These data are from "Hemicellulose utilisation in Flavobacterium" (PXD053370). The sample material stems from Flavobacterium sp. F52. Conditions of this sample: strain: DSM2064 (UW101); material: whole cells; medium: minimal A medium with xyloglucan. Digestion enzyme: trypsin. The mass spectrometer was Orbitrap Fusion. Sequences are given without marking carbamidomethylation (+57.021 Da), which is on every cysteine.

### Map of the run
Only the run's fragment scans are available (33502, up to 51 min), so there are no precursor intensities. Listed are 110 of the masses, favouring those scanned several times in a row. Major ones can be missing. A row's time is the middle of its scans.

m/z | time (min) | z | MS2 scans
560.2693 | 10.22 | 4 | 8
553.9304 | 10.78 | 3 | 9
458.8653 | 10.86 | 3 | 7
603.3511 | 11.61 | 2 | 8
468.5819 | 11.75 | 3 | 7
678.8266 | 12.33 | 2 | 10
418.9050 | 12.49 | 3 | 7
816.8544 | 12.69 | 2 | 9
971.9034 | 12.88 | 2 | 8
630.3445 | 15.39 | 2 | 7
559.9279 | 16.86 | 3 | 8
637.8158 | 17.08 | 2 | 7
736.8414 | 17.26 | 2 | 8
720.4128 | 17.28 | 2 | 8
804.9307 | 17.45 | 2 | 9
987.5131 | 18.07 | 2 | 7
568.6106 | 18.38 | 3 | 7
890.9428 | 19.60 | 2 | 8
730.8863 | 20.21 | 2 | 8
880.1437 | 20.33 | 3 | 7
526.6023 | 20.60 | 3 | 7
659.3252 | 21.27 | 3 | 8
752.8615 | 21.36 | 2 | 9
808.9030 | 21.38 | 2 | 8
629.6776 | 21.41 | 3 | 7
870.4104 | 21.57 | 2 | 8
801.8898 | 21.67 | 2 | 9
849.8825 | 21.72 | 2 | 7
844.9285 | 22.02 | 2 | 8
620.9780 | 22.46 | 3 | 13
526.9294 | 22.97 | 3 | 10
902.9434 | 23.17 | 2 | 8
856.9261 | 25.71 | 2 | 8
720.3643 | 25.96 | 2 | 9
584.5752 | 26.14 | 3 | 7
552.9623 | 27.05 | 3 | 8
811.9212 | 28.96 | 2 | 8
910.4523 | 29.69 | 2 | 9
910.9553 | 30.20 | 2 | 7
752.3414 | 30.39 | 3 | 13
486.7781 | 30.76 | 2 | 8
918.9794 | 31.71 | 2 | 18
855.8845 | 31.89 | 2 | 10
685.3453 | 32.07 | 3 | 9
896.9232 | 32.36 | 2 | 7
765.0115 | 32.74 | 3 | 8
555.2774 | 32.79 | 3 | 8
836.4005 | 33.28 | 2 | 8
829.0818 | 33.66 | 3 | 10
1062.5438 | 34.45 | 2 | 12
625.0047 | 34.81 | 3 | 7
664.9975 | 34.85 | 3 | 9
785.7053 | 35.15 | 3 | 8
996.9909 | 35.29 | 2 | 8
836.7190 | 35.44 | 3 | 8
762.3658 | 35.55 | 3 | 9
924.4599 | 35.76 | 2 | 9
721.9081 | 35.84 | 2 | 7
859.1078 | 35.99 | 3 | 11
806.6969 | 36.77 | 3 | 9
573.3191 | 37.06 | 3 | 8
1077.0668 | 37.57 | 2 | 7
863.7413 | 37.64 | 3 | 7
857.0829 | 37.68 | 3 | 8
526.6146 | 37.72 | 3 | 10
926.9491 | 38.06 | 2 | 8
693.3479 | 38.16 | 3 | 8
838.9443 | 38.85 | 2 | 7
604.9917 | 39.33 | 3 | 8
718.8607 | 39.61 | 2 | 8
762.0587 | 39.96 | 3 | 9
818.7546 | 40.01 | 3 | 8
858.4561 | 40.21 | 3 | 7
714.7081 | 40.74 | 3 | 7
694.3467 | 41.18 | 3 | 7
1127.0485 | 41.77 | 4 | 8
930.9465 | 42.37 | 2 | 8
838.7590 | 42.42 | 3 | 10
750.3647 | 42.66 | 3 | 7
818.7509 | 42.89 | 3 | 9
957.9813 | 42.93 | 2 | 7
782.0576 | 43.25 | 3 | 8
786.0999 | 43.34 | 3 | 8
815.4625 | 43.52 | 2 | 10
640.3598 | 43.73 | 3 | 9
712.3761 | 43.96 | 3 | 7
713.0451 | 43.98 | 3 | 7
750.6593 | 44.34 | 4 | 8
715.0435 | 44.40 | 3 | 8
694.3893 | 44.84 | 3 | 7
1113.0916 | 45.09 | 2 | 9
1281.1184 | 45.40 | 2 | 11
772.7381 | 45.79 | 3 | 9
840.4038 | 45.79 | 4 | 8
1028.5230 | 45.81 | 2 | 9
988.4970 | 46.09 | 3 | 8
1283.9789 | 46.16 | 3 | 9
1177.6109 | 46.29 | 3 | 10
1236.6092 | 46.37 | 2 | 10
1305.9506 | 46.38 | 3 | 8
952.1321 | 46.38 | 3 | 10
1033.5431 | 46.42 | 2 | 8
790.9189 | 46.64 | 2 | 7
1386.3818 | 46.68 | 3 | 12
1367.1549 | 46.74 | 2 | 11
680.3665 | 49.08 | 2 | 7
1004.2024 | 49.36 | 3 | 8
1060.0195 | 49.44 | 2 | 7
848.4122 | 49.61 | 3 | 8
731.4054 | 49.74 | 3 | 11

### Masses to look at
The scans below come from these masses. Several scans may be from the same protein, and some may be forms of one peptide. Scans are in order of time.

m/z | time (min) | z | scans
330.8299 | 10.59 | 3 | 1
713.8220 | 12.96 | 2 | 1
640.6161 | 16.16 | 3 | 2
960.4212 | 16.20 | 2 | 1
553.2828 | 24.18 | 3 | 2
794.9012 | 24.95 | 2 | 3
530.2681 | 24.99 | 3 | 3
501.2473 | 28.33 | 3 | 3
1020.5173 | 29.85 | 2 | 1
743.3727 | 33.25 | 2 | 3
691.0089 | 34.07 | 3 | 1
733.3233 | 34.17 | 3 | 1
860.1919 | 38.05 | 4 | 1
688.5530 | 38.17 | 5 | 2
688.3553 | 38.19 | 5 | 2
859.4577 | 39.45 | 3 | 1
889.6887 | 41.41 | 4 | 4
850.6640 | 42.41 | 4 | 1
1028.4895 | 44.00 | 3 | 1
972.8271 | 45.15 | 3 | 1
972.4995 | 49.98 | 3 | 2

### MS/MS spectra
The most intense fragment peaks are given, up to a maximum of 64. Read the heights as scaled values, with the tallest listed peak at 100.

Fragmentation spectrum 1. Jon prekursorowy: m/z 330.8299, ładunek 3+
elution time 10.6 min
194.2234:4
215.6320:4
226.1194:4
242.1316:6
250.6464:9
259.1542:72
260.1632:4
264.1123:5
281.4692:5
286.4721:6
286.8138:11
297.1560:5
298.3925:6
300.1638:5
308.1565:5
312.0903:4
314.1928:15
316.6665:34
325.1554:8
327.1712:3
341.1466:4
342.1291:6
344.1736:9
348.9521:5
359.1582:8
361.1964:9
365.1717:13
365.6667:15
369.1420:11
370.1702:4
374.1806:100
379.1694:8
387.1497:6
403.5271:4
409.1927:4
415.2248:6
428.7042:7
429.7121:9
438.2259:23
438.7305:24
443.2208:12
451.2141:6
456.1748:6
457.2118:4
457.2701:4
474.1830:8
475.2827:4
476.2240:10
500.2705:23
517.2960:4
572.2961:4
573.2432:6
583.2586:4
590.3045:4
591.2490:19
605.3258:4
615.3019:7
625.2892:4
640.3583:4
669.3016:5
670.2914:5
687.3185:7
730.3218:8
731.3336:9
Peak assignments:
| m/z | ion |
|---|---|
| 517.2960 | y3 +WRR |
| 259.1542 | y3++ |
| 316.6665 | y4++ +D |
| 374.1806 | y5++ +D |
| 438.2259 | y6++ +K |
| 359.1582 | b3 +DKD |
| 474.1830 | b4 +D |
| 314.1928 | y2-NH3 |
| 500.2705 | y3-NH3 |
| 615.3019 | y4-NH3 |
| 308.1565 | y4-NH3++ |
| 730.3218 | y5-NH3 |
| 365.1717 | y5-H2O++ |
| 365.6667 | y5-NH3++ |
| 429.7121 | y6-NH3++ |
| 226.1194 | b2-H2O |
| 341.1466 | b3-H2O |
| 342.1291 | b3-NH3 |
| 456.1748 | b4-H2O |
| 325.1554 | parent-NH3+++ |
| 573.2432 | DDWR internal |
| 438.7305 | y6++ isotope |
Proposed sequence: DKDDWRR [0.99]
Source protein: Glycosyl hydrolase-like 10 domain-containing protein (NU08_0304, A0A444W4Q9, Flavobacterium anhuiense)

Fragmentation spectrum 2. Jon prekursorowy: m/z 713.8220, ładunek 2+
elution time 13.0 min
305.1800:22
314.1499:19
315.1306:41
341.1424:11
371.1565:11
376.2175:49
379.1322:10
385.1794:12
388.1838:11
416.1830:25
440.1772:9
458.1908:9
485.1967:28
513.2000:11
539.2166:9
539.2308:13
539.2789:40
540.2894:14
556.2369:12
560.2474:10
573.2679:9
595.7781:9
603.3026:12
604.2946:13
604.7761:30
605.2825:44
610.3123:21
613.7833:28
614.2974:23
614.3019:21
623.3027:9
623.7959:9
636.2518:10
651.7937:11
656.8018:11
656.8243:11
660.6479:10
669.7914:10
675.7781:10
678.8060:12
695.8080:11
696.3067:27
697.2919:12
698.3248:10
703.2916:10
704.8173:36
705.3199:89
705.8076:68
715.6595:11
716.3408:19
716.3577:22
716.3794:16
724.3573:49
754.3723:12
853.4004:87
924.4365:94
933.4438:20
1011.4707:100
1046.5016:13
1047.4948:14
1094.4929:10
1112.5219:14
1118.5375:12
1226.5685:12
Peak assignments:
| m/z | ion |
|---|---|
| 305.1800 | y3 +TGK |
| 376.2175 | y4 +A |
| 539.2789 | y5 +Y |
| 610.3123 | y6 +A |
| 724.3573 | y7 +N |
| 853.4004 | y8 +E |
| 924.4365 | y9 +A |
| 1011.4707 | y10 +S |
| 1112.5219 | y11 +T |
| 1226.5685 | y12 +N |
| 613.7833 | y12++ |
| 315.1306 | b3 +AEN |
| 416.1830 | b4 +T |
| 703.2916 | b7 +SAE |
| 1094.4929 | y11-H2O |
| 604.7761 | y12-H2O++ |
| 669.7914 | y13-NH3++ |
| 485.1967 | b5-H2O |
| 556.2369 | b6-H2O |
| 388.1838 | a4 |
| 704.8173 | parent-H2O++ |
| 705.3199 | parent-NH3++ |
| 605.2825 | y12-H2O++ isotope |
Proposed sequence: AENTSAENAYATGK [0.99]

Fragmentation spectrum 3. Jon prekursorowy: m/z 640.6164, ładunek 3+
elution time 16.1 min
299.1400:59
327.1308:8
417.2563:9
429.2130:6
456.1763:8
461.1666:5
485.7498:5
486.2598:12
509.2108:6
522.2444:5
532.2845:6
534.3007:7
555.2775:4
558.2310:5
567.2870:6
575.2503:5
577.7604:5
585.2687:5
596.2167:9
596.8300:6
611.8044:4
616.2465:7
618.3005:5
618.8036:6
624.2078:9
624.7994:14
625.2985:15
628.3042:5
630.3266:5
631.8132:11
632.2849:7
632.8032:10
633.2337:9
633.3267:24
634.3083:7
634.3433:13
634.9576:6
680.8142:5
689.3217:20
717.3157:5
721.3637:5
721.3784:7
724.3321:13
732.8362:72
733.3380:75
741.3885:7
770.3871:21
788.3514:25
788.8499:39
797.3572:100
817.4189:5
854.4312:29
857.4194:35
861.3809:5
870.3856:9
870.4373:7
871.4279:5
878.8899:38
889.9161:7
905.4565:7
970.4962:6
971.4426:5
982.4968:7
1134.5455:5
Peak assignments:
| m/z | ion |
|---|---|
| 417.2563 | y3 +NKR |
| 532.2845 | y4 +D |
| 633.3267 | y5 +T |
| 770.3871 | y6 +H |
| 857.4194 | y7 +S |
| 429.2130 | y7++ |
| 970.4962 | y8 +I |
| 485.7498 | y8++ |
| 567.2870 | y9++ +Y |
| 624.7994 | y10++ +D |
| 689.3217 | y11++ +E |
| 732.8362 | y12++ +S |
| 797.3572 | y13++ +E |
| 878.8899 | y14++ +Y |
| 327.1308 | b2 +YY |
| 456.1763 | b3 +E |
| 680.8142 | y11-NH3++ |
| 788.3514 | y13-H2O++ |
| 788.8499 | y13-NH3++ |
| 299.1400 | a2 |
| 625.2985 | y10++ isotope |
| 733.3380 | y12++ isotope |
Proposed sequence: YYESEDYISHTDNKR [0.99]
Source protein: Ubiquinone biosynthesis O-methyltransferase (ubiG_1, A0AAC9GHW6, Flavobacterium anhuiense)

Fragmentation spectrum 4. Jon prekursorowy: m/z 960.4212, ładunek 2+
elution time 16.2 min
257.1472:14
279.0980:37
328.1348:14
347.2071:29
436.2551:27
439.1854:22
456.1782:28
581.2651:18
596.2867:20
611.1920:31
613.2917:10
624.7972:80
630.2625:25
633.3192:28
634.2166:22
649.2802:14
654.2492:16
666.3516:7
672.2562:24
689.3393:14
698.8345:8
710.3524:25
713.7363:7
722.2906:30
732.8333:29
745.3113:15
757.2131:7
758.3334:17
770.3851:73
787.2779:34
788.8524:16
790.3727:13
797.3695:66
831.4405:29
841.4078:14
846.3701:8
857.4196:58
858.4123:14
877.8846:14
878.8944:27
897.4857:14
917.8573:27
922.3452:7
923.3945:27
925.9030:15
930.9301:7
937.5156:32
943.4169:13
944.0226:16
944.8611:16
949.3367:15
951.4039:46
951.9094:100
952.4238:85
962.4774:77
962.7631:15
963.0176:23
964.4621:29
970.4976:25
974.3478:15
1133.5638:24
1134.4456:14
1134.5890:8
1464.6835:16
Same neutral mass as scan 3, in a different charge state and at about the same time. Recurring here: scan 3's y5, y6, y7, y8, y10++, y12++, y13++ and y14++.
Peak assignments:
| m/z | ion |
|---|---|
| 633.3192 | y5 |
| 770.3851 | y6 +H |
| 857.4196 | y7 +S |
| 970.4976 | y8 +I |
| 1133.5638 | y9 +Y |
| 624.7972 | y10++ +D |
| 1464.6835 | y12 +SE |
| 732.8333 | y12++ |
| 797.3695 | y13++ +E |
| 878.8944 | y14++ +Y |
| 456.1782 | b3 +YYE |
| 672.2562 | b5 +SE |
| 787.2779 | b6 +D |
| 788.8524 | y13-NH3++ |
| 654.2492 | b5-H2O |
| 951.4039 | parent-H2O++ |
| 951.9094 | parent-NH3++ |
| 279.0980 | DY internal |
Proposed sequence: YYESEDYISHTDNKR [0.99]
Source protein: Ubiquinone biosynthesis O-methyltransferase (ubiG_1, A0AAC9GHW6, Flavobacterium anhuiense)

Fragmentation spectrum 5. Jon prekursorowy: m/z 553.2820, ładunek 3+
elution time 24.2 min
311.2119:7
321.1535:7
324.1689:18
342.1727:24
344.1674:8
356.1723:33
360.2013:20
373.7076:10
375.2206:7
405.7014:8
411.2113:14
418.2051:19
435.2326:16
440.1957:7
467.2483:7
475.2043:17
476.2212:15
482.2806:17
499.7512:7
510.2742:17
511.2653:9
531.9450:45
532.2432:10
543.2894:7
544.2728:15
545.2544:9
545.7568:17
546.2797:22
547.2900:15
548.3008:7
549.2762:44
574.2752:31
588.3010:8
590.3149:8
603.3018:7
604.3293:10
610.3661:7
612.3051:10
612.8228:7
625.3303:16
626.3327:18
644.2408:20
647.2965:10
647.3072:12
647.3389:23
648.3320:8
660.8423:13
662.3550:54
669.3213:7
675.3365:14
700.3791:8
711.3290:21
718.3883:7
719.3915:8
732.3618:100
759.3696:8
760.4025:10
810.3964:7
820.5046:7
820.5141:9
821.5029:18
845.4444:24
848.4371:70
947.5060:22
Peak assignments:
| m/z | ion |
|---|---|
| 435.2326 | y3 +PYR |
| 549.2762 | y4 +N |
| 662.3550 | y5 +L |
| 848.4371 | y6 +W |
| 947.5060 | y7 +V |
| 475.2043 | b4 |
| 574.2752 | b5 +V |
| 711.3290 | b6 +H |
| 356.1723 | b6++ |
| 810.3964 | b7 +V |
| 405.7014 | b7++ |
| 612.3051 | b10++ +WLN |
| 660.8423 | b11++ +P |
| 321.1535 | y2-NH3 |
| 418.2051 | y3-NH3 |
| 532.2432 | y4-NH3 |
| 510.2742 | b5-CH4SO |
| 546.2797 | b9-H2O++ |
| 603.3018 | b10-H2O++ |
| 531.9450 | parent-CH4SO+++ |
| 511.2653 | WLNP internal |
Proposed sequence: RGM[Oxidation]NVHVWLNPYR [0.99]
Source protein: Glycosyl hydrolase-like 10 domain-containing protein (NU08_0304, A0A444W4Q9, Flavobacterium anhuiense)

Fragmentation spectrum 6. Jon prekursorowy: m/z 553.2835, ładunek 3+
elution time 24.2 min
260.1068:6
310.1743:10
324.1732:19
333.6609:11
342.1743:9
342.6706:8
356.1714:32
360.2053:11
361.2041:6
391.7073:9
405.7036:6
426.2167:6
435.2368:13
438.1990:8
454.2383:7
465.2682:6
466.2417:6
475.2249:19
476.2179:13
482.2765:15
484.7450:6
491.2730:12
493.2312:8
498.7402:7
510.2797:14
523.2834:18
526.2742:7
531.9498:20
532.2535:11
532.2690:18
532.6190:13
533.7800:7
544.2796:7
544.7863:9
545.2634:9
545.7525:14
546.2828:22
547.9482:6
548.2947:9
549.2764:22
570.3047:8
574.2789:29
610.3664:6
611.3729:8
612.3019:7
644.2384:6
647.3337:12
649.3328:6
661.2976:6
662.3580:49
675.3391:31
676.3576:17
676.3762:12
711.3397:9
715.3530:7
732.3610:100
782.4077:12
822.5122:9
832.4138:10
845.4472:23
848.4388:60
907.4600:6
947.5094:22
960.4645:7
The same precursor as scan 5 and at about the same time. The peaks in common include scan 5's b6++, b7++, b10++, y3, y4, y5, y6 and y7.
Peak assignments:
| m/z | ion |
|---|---|
| 435.2368 | y3 +PYR |
| 549.2764 | y4 +N |
| 662.3580 | y5 +L |
| 848.4388 | y6 +W |
| 947.5094 | y7 +V |
| 649.3328 | y10++ +NVH |
| 574.2789 | b5 |
| 711.3397 | b6 +H |
| 356.1714 | b6++ |
| 405.7036 | b7++ +V |
| 498.7402 | b8++ +W |
| 612.3019 | b10++ +LN |
| 532.2535 | y4-NH3 |
| 510.2797 | b5-CH4SO |
| 647.3337 | b6-CH4SO |
| 546.2828 | b9-H2O++ |
| 531.9498 | parent-CH4SO+++ |
Proposed sequence: RGM[Oxidation]NVHVWLNPYR [0.99]
Source protein: Glycosyl hydrolase-like 10 domain-containing protein (NU08_0304, A0A444W4Q9, Flavobacterium anhuiense)
Likely also present: AGMLGSIDANR (2+), giving b3 260.1068, y4 475.2249, y6 675.3391, y7 732.3610, y8 845.4472

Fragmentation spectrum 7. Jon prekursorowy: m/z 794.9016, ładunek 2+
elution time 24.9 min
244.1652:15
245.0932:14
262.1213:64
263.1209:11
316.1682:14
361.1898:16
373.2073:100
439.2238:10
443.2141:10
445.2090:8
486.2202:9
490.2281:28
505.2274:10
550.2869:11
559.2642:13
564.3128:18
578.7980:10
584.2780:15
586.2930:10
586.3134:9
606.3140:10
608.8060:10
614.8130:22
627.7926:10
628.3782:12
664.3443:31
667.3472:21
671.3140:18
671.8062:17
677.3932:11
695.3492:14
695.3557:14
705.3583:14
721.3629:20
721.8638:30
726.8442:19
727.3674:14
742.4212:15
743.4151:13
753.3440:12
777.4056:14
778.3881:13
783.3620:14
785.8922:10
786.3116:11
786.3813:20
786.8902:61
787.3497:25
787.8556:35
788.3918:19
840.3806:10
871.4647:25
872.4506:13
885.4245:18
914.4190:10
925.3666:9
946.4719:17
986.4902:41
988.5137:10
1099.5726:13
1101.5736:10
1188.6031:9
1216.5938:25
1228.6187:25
Peak assignments:
| m/z | ion |
|---|---|
| 373.2073 | y3 +PEK |
| 628.3782 | y5 +RV |
| 742.4212 | y6 +N |
| 871.4647 | y7 +E |
| 986.4902 | y8 +D |
| 1099.5726 | y9 +L |
| 550.2869 | y9++ |
| 1228.6187 | y10 +E |
| 614.8130 | y10++ |
| 664.3443 | y11++ +V |
| 721.3629 | y12++ +N |
| 262.1213 | b2 +FN |
| 361.1898 | b3 +V |
| 490.2281 | b4 +E |
| 559.2642 | b9++ |
| 1216.5938 | b10 +V |
| 608.8060 | b10++ |
| 245.0932 | b2-NH3 |
| 586.2930 | b5-NH3 |
| 1188.6031 | a10 |
| 785.8922 | parent-H2O++ |
| 786.3813 | parent-NH3++ |
| 721.8638 | y12++ isotope |
Proposed sequence: FNVELDENRVPEK [0.99]

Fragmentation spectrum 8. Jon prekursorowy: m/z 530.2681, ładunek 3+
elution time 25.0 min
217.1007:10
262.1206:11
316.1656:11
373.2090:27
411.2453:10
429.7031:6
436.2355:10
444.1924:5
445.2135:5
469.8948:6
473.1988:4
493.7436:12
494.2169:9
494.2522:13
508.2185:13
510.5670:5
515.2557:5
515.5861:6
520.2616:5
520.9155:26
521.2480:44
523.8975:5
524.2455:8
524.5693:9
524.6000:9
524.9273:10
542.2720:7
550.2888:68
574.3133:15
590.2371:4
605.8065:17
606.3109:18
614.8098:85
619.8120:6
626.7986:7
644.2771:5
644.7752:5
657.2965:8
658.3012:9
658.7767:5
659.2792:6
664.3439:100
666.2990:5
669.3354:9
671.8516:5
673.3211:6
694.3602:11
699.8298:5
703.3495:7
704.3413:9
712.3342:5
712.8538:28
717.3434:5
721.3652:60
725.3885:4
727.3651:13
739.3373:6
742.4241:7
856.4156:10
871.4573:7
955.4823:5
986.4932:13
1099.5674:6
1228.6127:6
The same neutral mass as scan 7, at another charge and at about the same time. Recurring here: that scan's y7, y8, y9, y9++, y10, y10++, y11++ and y12++.
Peak assignments:
| m/z | ion |
|---|---|
| 373.2090 | y3 +PEK |
| 742.4241 | y6 +NRV |
| 871.4573 | y7 +E |
| 436.2355 | y7++ |
| 986.4932 | y8 +D |
| 493.7436 | y8++ |
| 1099.5674 | y9 +L |
| 550.2888 | y9++ |
| 1228.6127 | y10 +E |
| 614.8098 | y10++ |
| 664.3439 | y11++ +V |
| 721.3652 | y12++ +N |
| 262.1206 | b2 +FN |
| 725.3885 | y6-NH3 |
| 605.8065 | y10-H2O++ |
| 473.1988 | b4-NH3 |
| 712.8538 | b12-H2O++ |
| 524.6000 | parent-NH3+++ |
| 606.3109 | y10-H2O++ isotope |
Proposed sequence: FNVELDENRVPEK [0.99]

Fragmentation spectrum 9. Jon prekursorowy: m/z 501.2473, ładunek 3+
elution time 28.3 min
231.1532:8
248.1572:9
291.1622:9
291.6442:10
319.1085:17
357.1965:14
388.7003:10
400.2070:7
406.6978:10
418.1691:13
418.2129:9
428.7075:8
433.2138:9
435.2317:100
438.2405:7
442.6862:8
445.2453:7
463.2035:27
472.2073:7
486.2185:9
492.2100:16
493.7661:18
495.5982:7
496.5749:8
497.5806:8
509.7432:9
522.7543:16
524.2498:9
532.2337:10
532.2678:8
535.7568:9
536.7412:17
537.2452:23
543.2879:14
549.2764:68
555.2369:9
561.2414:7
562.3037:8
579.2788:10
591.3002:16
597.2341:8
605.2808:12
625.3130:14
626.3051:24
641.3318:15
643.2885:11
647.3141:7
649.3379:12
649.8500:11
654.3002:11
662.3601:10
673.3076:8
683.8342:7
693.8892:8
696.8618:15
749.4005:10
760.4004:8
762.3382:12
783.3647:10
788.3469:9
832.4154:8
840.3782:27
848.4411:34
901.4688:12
Against scan 5, this peptide measures about 156.10 Da lighter. The peaks in common include scan 5's y3, y4, y5 and y6. Shifted by that mass: scan 5's b4 to 319.1085 (b3 here), b5 to 418.1691 (b4 here), b6 to 555.2369 (b5 here), b7 to 654.3002 (b6 here).
Peak assignments:
| m/z | ion |
|---|---|
| 435.2317 | y3 +PYR |
| 549.2764 | y4 +N |
| 662.3601 | y5 +L |
| 848.4411 | y6 +W |
| 649.3379 | y10++ |
| 319.1085 | b3 +GM[Oxidation]N |
| 418.1691 | b4 +V |
| 555.2369 | b5 +H |
| 654.3002 | b6 +V |
| 840.3782 | b7 +W |
| 418.2129 | y3-NH3 |
| 626.3051 | a6 |
Proposed sequence: GM[Oxidation]NVHVWLNPYR [0.99]
Source protein: Glycosyl hydrolase-like 10 domain-containing protein (NU08_0304, A0A444W4Q9, Flavobacterium anhuiense)

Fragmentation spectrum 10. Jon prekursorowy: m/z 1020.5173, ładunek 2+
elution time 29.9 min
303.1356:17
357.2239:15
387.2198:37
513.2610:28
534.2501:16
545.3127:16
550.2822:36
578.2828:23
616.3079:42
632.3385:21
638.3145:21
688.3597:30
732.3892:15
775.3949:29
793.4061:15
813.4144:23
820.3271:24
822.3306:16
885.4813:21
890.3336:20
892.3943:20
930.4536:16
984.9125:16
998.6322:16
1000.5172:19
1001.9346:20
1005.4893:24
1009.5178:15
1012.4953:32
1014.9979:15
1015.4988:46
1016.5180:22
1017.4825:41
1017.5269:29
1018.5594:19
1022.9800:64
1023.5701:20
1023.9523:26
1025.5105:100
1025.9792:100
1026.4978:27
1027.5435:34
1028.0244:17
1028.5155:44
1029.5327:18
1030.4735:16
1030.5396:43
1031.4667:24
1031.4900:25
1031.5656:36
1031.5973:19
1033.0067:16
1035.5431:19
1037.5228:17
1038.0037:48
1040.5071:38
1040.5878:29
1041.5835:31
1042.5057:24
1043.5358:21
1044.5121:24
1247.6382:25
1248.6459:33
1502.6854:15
Peak assignments:
| m/z | ion |
|---|---|
| 545.3127 | y4 |
| 632.3385 | y5 +S |
| 1247.6382 | y10 |
| 688.3597 | y11++ +K |
| 813.4144 | y13++ +YS |
| 578.2828 | b5 |
| 793.4061 | b7 +SK |
| 775.3949 | b7-H2O |
| 1248.6459 | y10 isotope |
Proposed sequence: VSDLYSKPYNQISEQLR [0.90]

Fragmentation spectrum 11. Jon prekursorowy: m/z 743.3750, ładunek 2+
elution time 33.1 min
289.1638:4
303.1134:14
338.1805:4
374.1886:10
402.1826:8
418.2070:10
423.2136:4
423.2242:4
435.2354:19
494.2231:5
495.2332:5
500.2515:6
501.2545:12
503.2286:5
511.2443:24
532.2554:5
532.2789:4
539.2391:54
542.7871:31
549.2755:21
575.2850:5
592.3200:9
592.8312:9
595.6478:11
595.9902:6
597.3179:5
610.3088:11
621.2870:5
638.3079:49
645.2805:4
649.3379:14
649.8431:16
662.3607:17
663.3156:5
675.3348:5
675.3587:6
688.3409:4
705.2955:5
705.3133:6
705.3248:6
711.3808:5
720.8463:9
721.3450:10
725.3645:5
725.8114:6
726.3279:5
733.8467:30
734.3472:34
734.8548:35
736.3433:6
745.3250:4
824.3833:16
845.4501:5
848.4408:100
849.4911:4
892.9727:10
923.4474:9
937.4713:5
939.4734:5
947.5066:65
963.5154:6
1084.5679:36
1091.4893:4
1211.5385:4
Compared with scan 9, this peptide measures about 15.98 Da lighter. Shared peaks include that scan's y3, y4, y5, y6 and y10++. Shifted by that mass: that scan's b4 to 402.1826, b5 to 539.2391, b6 to 638.3079, b7 to 824.3833.
Peak assignments:
| m/z | ion |
|---|---|
| 338.1805 | y2 +YR |
| 435.2354 | y3 +P |
| 549.2755 | y4 +N |
| 662.3607 | y5 +L |
| 848.4408 | y6 +W |
| 947.5066 | y7 +V |
| 1084.5679 | y8 +H |
| 542.7871 | y8++ |
| 592.3200 | y9++ +V |
| 649.3379 | y10++ +N |
| 303.1134 | b3 +GMN |
| 402.1826 | b4 +V |
| 539.2391 | b5 +H |
| 638.3079 | b6 +V |
| 824.3833 | b7 +W |
| 937.4713 | b8 +L |
| 418.2070 | y3-NH3 |
| 532.2554 | y4-NH3 |
| 621.2870 | b6-NH3 |
| 511.2443 | a5 |
| 610.3088 | a6 |
| 734.8548 | parent-NH3++ |
| 423.2136 | HVW internal |
| 649.8431 | y10++ isotope |
Proposed sequence: GMNVHVWLNPYR [0.99]
Source protein: Glycosyl hydrolase-like 10 domain-containing protein (NU08_0304, A0A444W4Q9, Flavobacterium anhuiense)

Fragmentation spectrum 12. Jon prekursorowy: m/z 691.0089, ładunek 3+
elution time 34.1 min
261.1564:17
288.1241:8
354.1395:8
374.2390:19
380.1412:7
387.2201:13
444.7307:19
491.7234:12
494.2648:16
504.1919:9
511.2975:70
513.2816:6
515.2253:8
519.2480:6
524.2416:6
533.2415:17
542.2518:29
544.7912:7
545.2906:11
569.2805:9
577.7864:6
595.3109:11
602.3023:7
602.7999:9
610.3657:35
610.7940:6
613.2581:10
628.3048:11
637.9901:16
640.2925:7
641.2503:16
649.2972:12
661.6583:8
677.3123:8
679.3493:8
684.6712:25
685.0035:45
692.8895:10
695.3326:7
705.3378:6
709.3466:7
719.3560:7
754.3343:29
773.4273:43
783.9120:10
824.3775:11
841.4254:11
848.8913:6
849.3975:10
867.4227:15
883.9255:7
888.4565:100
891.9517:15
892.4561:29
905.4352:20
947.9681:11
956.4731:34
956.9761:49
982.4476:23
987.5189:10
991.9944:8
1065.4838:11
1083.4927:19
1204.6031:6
Peak assignments: no ion series assigned
Proposed sequence: no reliable match
Seems to contain ions of: SAETDHLLDTVDYVHLNK (3+), giving y2 261.1564, y3 374.2390, b5 504.1919, y4 511.2975, y5 610.3657, b6 641.2503, b7 754.3343, y6 773.4273, b8 867.4227, y7 888.4565, b9 982.4476, y8 987.5189, b10 1083.4927

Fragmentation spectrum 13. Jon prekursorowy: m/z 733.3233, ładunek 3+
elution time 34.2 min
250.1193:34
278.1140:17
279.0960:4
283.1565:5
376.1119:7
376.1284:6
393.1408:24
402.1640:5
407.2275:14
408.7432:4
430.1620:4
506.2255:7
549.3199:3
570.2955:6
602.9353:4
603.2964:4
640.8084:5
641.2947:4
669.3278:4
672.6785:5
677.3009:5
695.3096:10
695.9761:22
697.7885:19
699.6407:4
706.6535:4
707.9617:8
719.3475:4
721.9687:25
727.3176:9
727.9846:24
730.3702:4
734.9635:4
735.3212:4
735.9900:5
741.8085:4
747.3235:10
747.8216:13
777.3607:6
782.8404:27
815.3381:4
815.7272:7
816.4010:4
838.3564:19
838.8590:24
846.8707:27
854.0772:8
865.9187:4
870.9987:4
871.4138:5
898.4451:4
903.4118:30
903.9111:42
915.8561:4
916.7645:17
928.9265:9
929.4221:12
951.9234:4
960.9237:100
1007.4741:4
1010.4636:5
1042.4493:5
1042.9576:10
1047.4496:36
Peak assignments:
| m/z | ion |
|---|---|
| 407.2275 | y3 +PYK |
| 570.2955 | y4 +Y |
| 697.7885 | y10++ |
| 747.3235 | y11++ +V |
| 782.8404 | y12++ +A |
| 846.8707 | y13++ +Q |
| 903.4118 | y14++ +I |
| 960.9237 | y15++ +D |
| 1042.4493 | y16++ +Y |
| 695.3096 | y16+++ |
| 278.1140 | b2 +NY |
| 393.1408 | b3 +D |
| 506.2255 | b4 +I |
| 838.3564 | y13-NH3++ |
| 871.4138 | y14-CH4SO++ |
| 928.9265 | y15-CH4SO++ |
| 951.9234 | y15-H2O++ |
| 1010.4636 | y16-CH4SO++ |
| 376.1119 | b3-NH3 |
| 250.1193 | a2 |
| 727.3176 | parent-H2O+++ |
| 279.0960 | YD internal |
| 747.8216 | y11++ isotope |
| 838.8590 | y13-NH3++ isotope |
| 903.9111 | y14++ isotope |
| 929.4221 | y15-CH4SO++ isotope |
| 1042.9576 | y16++ isotope |
Proposed sequence: NYDIQAVHM[Oxidation]DDYFYPYK [0.99]
Source protein: Glycosyl hydrolase-like 10 domain-containing protein (NU08_0304, A0A444W4Q9, Flavobacterium anhuiense)

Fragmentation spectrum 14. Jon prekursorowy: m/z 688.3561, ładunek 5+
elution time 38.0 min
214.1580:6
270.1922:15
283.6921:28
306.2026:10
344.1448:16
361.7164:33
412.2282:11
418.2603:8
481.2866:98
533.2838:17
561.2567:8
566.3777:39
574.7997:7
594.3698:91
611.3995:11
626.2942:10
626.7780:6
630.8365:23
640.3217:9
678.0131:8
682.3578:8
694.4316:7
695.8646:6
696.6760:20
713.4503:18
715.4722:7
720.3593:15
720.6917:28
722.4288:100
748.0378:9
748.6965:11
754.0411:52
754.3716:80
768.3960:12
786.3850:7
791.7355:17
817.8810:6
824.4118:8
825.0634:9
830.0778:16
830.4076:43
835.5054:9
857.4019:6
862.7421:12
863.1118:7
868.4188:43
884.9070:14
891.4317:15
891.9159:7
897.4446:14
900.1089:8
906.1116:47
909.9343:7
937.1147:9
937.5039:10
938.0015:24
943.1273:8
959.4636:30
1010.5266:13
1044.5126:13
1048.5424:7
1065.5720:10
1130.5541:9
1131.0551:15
Peak assignments:
| m/z | ion |
|---|---|
| 412.2282 | y3 +QHK |
| 768.3960 | y6 +QVE |
| 897.4446 | y7 +E |
| 1010.5266 | y8 +L |
| 630.8365 | y10++ +LH |
| 959.4636 | y15++ |
| 1044.5126 | y17++ +GI |
| 696.6760 | y17+++ |
| 720.3593 | y18+++ +A |
| 1130.5541 | y19++ +T |
| 754.0411 | y19+++ |
| 791.7355 | y20+++ +I |
| 830.0778 | y21+++ +D |
| 868.4188 | y22+++ +D |
| 906.1116 | y23+++ +L |
| 270.1922 | b2 +IR |
| 481.2866 | b4 +PN |
| 594.3698 | b5 +I |
| 722.4288 | b6 +Q |
| 361.7164 | b6++ |
| 835.5054 | b7 +L |
| 418.2603 | b7++ |
| 1065.5720 | b9 +DD |
| 533.2838 | b9++ |
| 1048.5424 | b9-NH3 |
| 695.8646 | b13-NH3++ |
| 566.3777 | a5 |
| 694.4316 | a6 |
| 344.1448 | LDD internal |
| 720.6917 | y18+++ isotope |
| 754.3716 | y19+++ isotope |
| 830.4076 | y21+++ isotope |
| 1131.0551 | y19++ isotope |
Proposed sequence: IRPNIQLDDITAGIHNNYELHLEQVEQHK [0.99]

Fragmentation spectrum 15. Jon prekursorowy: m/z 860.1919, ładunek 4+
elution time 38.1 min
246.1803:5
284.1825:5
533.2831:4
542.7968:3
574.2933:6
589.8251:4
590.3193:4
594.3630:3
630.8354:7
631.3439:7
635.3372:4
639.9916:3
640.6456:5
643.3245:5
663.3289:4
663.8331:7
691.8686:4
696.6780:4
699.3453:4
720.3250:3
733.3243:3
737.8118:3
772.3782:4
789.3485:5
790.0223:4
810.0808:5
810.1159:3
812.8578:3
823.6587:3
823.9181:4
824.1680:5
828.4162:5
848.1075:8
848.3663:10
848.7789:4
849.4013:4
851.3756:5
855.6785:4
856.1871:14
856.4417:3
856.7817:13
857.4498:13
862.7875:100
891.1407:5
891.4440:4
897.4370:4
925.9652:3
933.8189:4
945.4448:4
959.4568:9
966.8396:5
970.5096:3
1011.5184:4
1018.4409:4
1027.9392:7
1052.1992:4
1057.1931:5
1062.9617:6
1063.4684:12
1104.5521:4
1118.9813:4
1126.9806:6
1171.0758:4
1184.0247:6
The same neutral mass as scan 14, in a different charge state and at about the same time. Recurring here: scan 14's b5, b9++, y7, y10++, y15++ and y17+++.
Peak assignments:
| m/z | ion |
|---|---|
| 897.4370 | y7 |
| 574.2933 | y9++ +HL |
| 630.8354 | y10++ +L |
| 959.4568 | y15++ |
| 696.6780 | y17+++ +GI |
| 594.3630 | b5 |
| 533.2831 | b9++ |
| 589.8251 | b10++ +I |
| 810.0808 | b21+++ |
| 1052.1992 | b27+++ |
| 631.3439 | b11-H2O++ |
| 855.6785 | parent-H2O++++ |
Proposed sequence: IRPNIQLDDITAGIHNNYELHLEQVEQHK [0.90]

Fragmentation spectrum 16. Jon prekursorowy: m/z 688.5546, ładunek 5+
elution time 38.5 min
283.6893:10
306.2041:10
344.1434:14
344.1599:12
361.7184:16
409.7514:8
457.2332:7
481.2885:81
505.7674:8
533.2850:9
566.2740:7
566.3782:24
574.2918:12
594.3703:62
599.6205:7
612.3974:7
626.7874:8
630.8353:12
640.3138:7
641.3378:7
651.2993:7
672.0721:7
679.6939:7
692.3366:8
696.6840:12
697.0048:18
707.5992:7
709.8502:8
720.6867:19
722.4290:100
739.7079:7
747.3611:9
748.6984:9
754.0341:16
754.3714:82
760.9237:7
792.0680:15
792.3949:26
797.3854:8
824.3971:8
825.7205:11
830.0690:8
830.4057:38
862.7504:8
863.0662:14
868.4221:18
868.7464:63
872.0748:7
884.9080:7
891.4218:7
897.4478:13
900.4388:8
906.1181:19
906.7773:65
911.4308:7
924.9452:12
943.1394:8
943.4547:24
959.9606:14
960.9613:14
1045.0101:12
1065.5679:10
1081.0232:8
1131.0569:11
Against scan 14, the neutral mass is about 0.99 Da heavier. Shared peaks include that scan's b4, b5, b6, b6++, b9, b9++, y7 and y10++. Shifted by that mass, divided by the ion's charge: that scan's y15++ to 959.9606, y17++ to 1045.0101, y17+++ to 697.0048, y18+++ to 720.6867, y19++ to 1131.0569.
Peak assignments:
| m/z | ion |
|---|---|
| 897.4478 | y7 |
| 505.7674 | y8++ +L |
| 574.2918 | y9++ +H |
| 630.8353 | y10++ +L |
| 891.4218 | y14++ |
| 959.9606 | y15++ +H |
| 640.3138 | y15+++ |
| 1045.0101 | y17++ +GI |
| 697.0048 | y17+++ |
| 720.6867 | y18+++ +A |
| 1131.0569 | y19++ +T |
| 754.3714 | y19+++ |
| 792.0680 | y20+++ +I |
| 830.4057 | y21+++ +D |
| 868.7464 | y22+++ +D |
| 481.2885 | b4 |
| 594.3703 | b5 +I |
| 722.4290 | b6 +Q |
| 361.7184 | b6++ |
| 1065.5679 | b9 +LDD |
| 533.2850 | b9++ |
| 760.9237 | b14++ |
| 409.7514 | b7-NH3++ |
| 1081.0232 | b19-H2O++ |
| 566.3782 | a5 |
| 344.1434 | LDD internal |
Proposed sequence: IRPNIQLDDITAGIHN[Deamidated]NYELHLEQVEQHK [0.55]; else IRPNIQLDDITAGIHNN[Deamidated]YELHLEQVEQHK [0.35]
Too few site-determining ions to place the modification firmly.

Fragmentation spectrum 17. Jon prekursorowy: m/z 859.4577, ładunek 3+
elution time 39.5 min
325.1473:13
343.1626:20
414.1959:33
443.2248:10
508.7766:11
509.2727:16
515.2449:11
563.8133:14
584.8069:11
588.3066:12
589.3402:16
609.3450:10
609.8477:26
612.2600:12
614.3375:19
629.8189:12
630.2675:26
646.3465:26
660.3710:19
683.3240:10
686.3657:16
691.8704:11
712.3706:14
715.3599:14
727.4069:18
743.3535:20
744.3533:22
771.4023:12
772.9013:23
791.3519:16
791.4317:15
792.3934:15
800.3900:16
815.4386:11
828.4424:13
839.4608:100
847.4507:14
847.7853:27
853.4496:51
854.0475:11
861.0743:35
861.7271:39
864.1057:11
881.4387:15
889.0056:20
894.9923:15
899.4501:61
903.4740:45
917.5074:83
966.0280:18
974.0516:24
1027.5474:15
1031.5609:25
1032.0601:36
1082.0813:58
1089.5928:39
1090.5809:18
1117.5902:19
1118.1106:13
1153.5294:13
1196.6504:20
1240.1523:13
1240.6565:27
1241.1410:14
Peak assignments:
| m/z | ion |
|---|---|
| 509.2727 | y4 |
| 1089.5928 | y10 |
| 609.3450 | y11++ +K |
| 839.4608 | y15++ |
| 889.0056 | y16++ +V |
| 917.5074 | y17++ +G |
| 974.0516 | y18++ +L |
| 1031.5609 | y19++ +D |
| 1082.0813 | y20++ +T |
| 1117.5902 | y21++ +A |
| 1196.6504 | y23++ +SA |
| 1240.1523 | y24++ +S |
| 343.1626 | b4 |
| 414.1959 | b5 +A |
| 515.2449 | b6 +T |
| 630.2675 | b7 +D |
| 743.3535 | b8 +L |
| 800.3900 | b9 +G |
| 899.4501 | b10 +V |
| 325.1473 | b4-H2O |
| 612.2600 | b7-H2O |
| 881.4387 | b10-H2O |
| 715.3599 | a8 |
| 853.4496 | parent-H2O+++ |
| 1032.0601 | y19++ isotope |
| 1240.6565 | y24++ isotope |
Proposed sequence: PSSAATDLGVPYVTKPEGALLAQYK [0.99]

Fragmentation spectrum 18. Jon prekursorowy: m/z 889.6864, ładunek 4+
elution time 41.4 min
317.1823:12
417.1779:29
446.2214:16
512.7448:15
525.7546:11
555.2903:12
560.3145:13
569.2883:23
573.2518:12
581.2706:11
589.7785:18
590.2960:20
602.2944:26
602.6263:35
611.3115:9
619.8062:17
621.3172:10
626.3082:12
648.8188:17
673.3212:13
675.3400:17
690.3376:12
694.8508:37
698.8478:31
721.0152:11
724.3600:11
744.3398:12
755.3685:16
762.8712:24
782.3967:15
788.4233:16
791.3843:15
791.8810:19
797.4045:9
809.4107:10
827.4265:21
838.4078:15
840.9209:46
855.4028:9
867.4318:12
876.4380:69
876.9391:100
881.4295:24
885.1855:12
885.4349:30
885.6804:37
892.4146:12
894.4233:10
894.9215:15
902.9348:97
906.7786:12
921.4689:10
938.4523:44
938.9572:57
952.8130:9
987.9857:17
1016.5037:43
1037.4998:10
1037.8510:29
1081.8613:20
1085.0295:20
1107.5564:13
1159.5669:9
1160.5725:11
Peak assignments:
| m/z | ion |
|---|---|
| 560.3145 | y5 |
| 675.3400 | y6 +D |
| 788.4233 | y7 +I |
| 525.7546 | y9++ +MM |
| 589.7785 | y10++ +Q |
| 694.8508 | y12++ +PL |
| 902.9348 | y16++ |
| 602.2944 | y16+++ |
| 938.4523 | y17++ +A |
| 987.9857 | y18++ +V |
| 1016.5037 | y19++ +G |
| 1159.5669 | y22++ +GTQ |
| 906.7786 | y25+++ +WIT |
| 1037.4998 | y29+++ |
| 317.1823 | b3 +STK |
| 446.2214 | b4 +E |
| 838.4078 | b8 |
| 512.7448 | b9++ +W |
| 569.2883 | b10++ +I |
| 619.8062 | b11++ +T |
| 698.8478 | b13++ +GT |
| 762.8712 | b14++ +Q |
| 791.3843 | b15++ +G |
| 840.9209 | b16++ +V |
| 876.4380 | b17++ +A |
| 1160.5725 | y10-H2O |
| 581.2706 | y10-NH3++ |
| 894.4233 | y16-NH3++ |
| 690.3376 | b13-NH3++ |
| 867.4318 | b17-H2O++ |
| 885.1855 | parent-H2O++++ |
| 885.4349 | parent-NH3++++ |
| 417.1779 | PGFD internal |
| 602.6263 | y16+++ isotope |
| 791.8810 | b15++ isotope |
| 876.9391 | b17++ isotope |
| 885.6804 | parent-NH3++++ isotope |
| 894.9215 | y16-NH3++ isotope |
| 938.9572 | y17++ isotope |
Proposed sequence: STKEPASHWITGTQGVAPGFDPLQMMIDEAGKR [0.99]
Source protein: Glycosyl hydrolase-like 10 domain-containing protein (NU08_0304, A0A444W4Q9, Flavobacterium anhuiense)

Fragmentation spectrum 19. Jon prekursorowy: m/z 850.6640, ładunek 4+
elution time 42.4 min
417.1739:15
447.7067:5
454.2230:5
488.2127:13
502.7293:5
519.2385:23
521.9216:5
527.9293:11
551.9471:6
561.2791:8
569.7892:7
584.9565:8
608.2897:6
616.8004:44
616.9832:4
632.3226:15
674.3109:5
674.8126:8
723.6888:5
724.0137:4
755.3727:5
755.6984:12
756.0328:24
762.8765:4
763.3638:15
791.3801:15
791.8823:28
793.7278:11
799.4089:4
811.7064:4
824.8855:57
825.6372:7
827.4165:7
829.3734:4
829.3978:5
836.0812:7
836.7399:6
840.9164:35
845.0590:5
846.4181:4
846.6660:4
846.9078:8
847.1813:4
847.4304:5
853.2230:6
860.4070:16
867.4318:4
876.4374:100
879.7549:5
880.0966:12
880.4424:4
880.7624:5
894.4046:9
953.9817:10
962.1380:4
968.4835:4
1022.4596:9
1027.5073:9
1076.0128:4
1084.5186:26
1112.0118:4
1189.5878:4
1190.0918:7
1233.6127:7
Compared with scan 18, this peptide measures about 156.09 Da lighter. Shared peaks include scan 18's b14++, b15++, b16++ and b17++. Moved by the same mass, divided by the ion's charge: scan 18's y6 to 519.2385 (y5 here), y7 to 632.3226 (y6 here), y9++ to 447.7067 (y8++ here), y12++ to 616.8004 (y11++ here), y16++ to 824.8855 (y15++ here).
Peak assignments:
| m/z | ion |
|---|---|
| 519.2385 | y5 |
| 632.3226 | y6 +I |
| 763.3638 | y7 +M |
| 894.4046 | y8 +M |
| 447.7067 | y8++ |
| 1022.4596 | y9 +Q |
| 616.8004 | y11++ +PL |
| 674.3109 | y12++ +D |
| 824.8855 | y15++ +PGF |
| 860.4070 | y16++ +A |
| 762.8765 | b14++ |
| 791.3801 | b15++ +G |
| 527.9293 | b15+++ |
| 840.9164 | b16++ +V |
| 876.4374 | b17++ +A |
| 616.9832 | b18+++ +P |
| 1084.5186 | b21++ +GFD |
| 755.6984 | b22+++ +P |
| 1189.5878 | b23++ +L |
| 836.0812 | b24+++ +Q |
| 879.7549 | b25+++ +M |
| 502.7293 | y9-H2O++ |
| 608.2897 | y11-NH3++ |
| 867.4318 | b17-H2O++ |
| 1076.0128 | b21-NH3++ |
| 417.1739 | PGFD internal |
| 674.8126 | y12++ isotope |
| 756.0328 | b22+++ isotope |
| 791.8823 | b15++ isotope |
| 880.0966 | b25+++ isotope |
| 1190.0918 | b23++ isotope |
Proposed sequence: STKEPASHWITGTQGVAPGFDPLQMMIDEAGK [0.90]
Source protein: Glycosyl hydrolase-like 10 domain-containing protein (NU08_0304, A0A444W4Q9, Flavobacterium anhuiense)

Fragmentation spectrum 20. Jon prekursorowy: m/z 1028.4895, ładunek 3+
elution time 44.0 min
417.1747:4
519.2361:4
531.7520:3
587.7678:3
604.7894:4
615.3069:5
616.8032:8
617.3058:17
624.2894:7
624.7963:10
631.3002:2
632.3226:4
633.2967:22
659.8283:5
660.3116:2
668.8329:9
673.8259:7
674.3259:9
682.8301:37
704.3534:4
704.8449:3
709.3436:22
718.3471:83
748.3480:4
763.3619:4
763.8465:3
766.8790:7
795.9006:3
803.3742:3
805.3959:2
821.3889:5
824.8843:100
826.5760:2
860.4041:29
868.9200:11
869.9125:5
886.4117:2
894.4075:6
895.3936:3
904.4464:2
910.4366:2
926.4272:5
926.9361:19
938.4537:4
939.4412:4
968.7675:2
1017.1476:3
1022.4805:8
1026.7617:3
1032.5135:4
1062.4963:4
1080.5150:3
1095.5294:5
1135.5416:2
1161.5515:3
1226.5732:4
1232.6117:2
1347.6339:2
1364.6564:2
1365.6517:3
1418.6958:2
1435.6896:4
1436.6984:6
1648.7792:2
Compared with scan 19, this peptide measures about 316.18 Da lighter. The peaks in common include scan 19's y5, y6, y7, y8, y11++, y12++, y15++ and y16++. Shifted by that mass, divided by the ion's charge: scan 19's b14++ to 604.7894 (b11++ here), b15++ to 633.2967 (b12++ here), b16++ to 682.8301 (b13++ here), b17++ to 718.3471 (b14++ here), b21++ to 926.4272 (b18++ here).
Peak assignments:
| m/z | ion |
|---|---|
| 519.2361 | y5 |
| 632.3226 | y6 +I |
| 763.3619 | y7 +M |
| 894.4075 | y8 +M |
| 1135.5416 | y10 +LQ |
| 1232.6117 | y11 +P |
| 616.8032 | y11++ |
| 1347.6339 | y12 +D |
| 674.3259 | y12++ |
| 1648.7792 | y15 +PGF |
| 824.8843 | y15++ |
| 860.4041 | y16++ +A |
| 938.4537 | y18++ +GV |
| 821.3889 | b7 |
| 1080.5150 | b10 +TGT |
| 604.7894 | b11++ +Q |
| 633.2967 | b12++ +G |
| 1364.6564 | b13 +V |
| 682.8301 | b13++ |
| 1435.6896 | b14 +A |
| 718.3471 | b14++ |
| 766.8790 | b15++ +P |
| 868.9200 | b17++ +GF |
| 926.4272 | b18++ +D |
| 1095.5294 | b21++ +PLQ |
| 1226.5732 | b23++ +MM |
| 615.3069 | y6-NH3 |
| 803.3742 | b7-H2O |
| 1062.4963 | b10-H2O |
| 531.7520 | b10-H2O++ |
| 624.2894 | b12-H2O++ |
| 673.8259 | b13-H2O++ |
| 709.3436 | b14-H2O++ |
| 417.1747 | PGFD internal |
| 624.7963 | b12-H2O++ isotope |
| 1365.6517 | b13 isotope |
| 1436.6984 | b14 isotope |
Proposed sequence: EPASHWITGTQGVAPGFDPLQMMIDEAGK [0.98]
Source protein: Glycosyl hydrolase-like 10 domain-containing protein (NU08_0304, A0A444W4Q9, Flavobacterium anhuiense)

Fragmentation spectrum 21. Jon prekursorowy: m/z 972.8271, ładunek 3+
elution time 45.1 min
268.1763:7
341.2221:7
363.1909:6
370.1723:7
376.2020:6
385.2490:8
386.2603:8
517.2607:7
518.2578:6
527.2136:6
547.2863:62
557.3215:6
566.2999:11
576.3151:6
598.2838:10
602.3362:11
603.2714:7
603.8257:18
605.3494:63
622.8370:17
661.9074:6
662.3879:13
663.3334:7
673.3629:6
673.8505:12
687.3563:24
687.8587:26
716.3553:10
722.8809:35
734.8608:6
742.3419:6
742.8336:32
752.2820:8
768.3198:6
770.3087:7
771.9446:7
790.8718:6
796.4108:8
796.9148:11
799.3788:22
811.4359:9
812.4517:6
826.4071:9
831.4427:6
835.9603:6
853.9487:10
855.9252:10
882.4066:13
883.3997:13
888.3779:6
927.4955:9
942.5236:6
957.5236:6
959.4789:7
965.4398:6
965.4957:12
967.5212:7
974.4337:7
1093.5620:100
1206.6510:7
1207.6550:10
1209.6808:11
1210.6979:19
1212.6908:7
Peak assignments:
| m/z | ion |
|---|---|
| 576.3151 | y5 |
| 663.3334 | y6 +S |
| 826.4071 | y7 +Y |
| 1093.5620 | y10 +PGI |
| 547.2863 | y10++ |
| 1206.6510 | y11 +I |
| 603.8257 | y11++ |
| 967.5212 | y19++ |
| 527.2136 | b4 |
| 882.4066 | b7 +NQI |
| 752.2820 | b6-NH3 |
| 965.4398 | b8-H2O |
| 518.2578 | PGIYS internal |
| 1207.6550 | y11 isotope |
Proposed sequence: N[Deamidated]TYFNQITASTQGGLIIPGIYSLSNSR [0.75]; else NTYFN[Deamidated]QITASTQGGLIIPGIYSLSNSR [0.05]
Too few site-determining ions to place the modification firmly.

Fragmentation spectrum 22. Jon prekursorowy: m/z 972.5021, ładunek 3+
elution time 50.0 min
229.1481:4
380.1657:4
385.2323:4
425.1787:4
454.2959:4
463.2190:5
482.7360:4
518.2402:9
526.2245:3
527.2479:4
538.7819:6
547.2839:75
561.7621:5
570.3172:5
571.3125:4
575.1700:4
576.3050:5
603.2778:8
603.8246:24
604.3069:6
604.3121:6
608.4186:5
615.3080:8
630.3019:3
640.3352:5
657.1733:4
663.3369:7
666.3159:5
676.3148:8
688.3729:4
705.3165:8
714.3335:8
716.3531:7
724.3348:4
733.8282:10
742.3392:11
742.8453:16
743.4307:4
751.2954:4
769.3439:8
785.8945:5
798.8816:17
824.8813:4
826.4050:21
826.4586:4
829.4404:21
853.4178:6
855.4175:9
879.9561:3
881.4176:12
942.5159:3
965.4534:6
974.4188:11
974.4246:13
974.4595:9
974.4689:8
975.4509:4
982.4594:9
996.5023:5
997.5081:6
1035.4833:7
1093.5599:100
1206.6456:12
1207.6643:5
Peak assignments:
| m/z | ion |
|---|---|
| 463.2190 | y4 |
| 576.3050 | y5 +L |
| 663.3369 | y6 +S |
| 826.4050 | y7 +Y |
| 996.5023 | y9 +GI |
| 1093.5599 | y10 +P |
| 547.2839 | y10++ |
| 1206.6456 | y11 +I |
| 603.8246 | y11++ |
| 526.2245 | b4 |
| 881.4176 | b7 +NQI |
| 982.4594 | b8 +T |
| 538.7819 | y10-NH3++ |
| 829.4404 | y16-NH3++ |
| 879.9561 | y17-NH3++ |
| 751.2954 | b6-NH3 |
| 965.4534 | b8-NH3 |
| 1035.4833 | b9-H2O |
| 853.4178 | a7 |
| 425.1787 | YFN internal |
| 997.5081 | y9 isotope |
Proposed sequence: NTYFNQITASTQGGLIIPGIYSLSNSR [0.90]

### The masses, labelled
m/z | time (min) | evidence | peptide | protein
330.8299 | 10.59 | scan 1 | DKDDWRR | Glycosyl hydrolase-like 10 domain-containing protein (A0A444W4Q9)
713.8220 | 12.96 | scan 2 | AENTSAENAYATGK | -
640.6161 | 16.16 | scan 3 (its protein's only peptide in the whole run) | YYESEDYISHTDNKR | Ubiquinone biosynthesis O-methyltransferase (A0AAC9GHW6) (rests on one peptide)
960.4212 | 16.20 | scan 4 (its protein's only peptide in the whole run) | YYESEDYISHTDNKR | Ubiquinone biosynthesis O-methyltransferase (A0AAC9GHW6) (rests on one peptide)
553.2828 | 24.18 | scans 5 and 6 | RGM[Oxidation]NVHVWLNPYR | Glycosyl hydrolase-like 10 domain-containing protein (A0A444W4Q9)
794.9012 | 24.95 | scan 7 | FNVELDENRVPEK | -
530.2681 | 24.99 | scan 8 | FNVELDENRVPEK | -
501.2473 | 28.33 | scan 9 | GM[Oxidation]NVHVWLNPYR | Glycosyl hydrolase-like 10 domain-containing protein (A0A444W4Q9)
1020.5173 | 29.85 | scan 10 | VSDLYSKPYNQISEQLR | -
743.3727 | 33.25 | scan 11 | GMNVHVWLNPYR | Glycosyl hydrolase-like 10 domain-containing protein (A0A444W4Q9)
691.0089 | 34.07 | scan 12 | not assigned | -
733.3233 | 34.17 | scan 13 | NYDIQAVHM[Oxidation]DDYFYPYK | Glycosyl hydrolase-like 10 domain-containing protein (A0A444W4Q9)
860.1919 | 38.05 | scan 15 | IRPNIQLDDITAGIHNNYELHLEQVEQHK | -
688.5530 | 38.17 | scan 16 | IRPNIQLDDITAGIHN[Deamidated]NYELHLEQVEQHK (site uncertain) | -
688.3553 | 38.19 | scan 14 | IRPNIQLDDITAGIHNNYELHLEQVEQHK | -
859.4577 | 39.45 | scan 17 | PSSAATDLGVPYVTKPEGALLAQYK | -
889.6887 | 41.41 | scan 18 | STKEPASHWITGTQGVAPGFDPLQMMIDEAGKR | Glycosyl hydrolase-like 10 domain-containing protein (A0A444W4Q9)
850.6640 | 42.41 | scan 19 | STKEPASHWITGTQGVAPGFDPLQMMIDEAGK | Glycosyl hydrolase-like 10 domain-containing protein (A0A444W4Q9)
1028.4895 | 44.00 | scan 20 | EPASHWITGTQGVAPGFDPLQMMIDEAGK | Glycosyl hydrolase-like 10 domain-containing protein (A0A444W4Q9)
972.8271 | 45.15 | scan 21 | N[Deamidated]TYFNQITASTQGGLIIPGIYSLSNSR (uncertain) | -
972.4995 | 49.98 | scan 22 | NTYFNQITASTQGGLIIPGIYSLSNSR | -

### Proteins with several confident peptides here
- Scans 1, 5, 6, 9, 11, 13, 18, 19 and 20: 7 peptides of Glycosyl hydrolase-like 10 domain-containing protein (NU08_0304, A0A444W4Q9, Flavobacterium anhuiense). These scans cover residues 84-128, 181-197 and 218-224 of its 493 residues.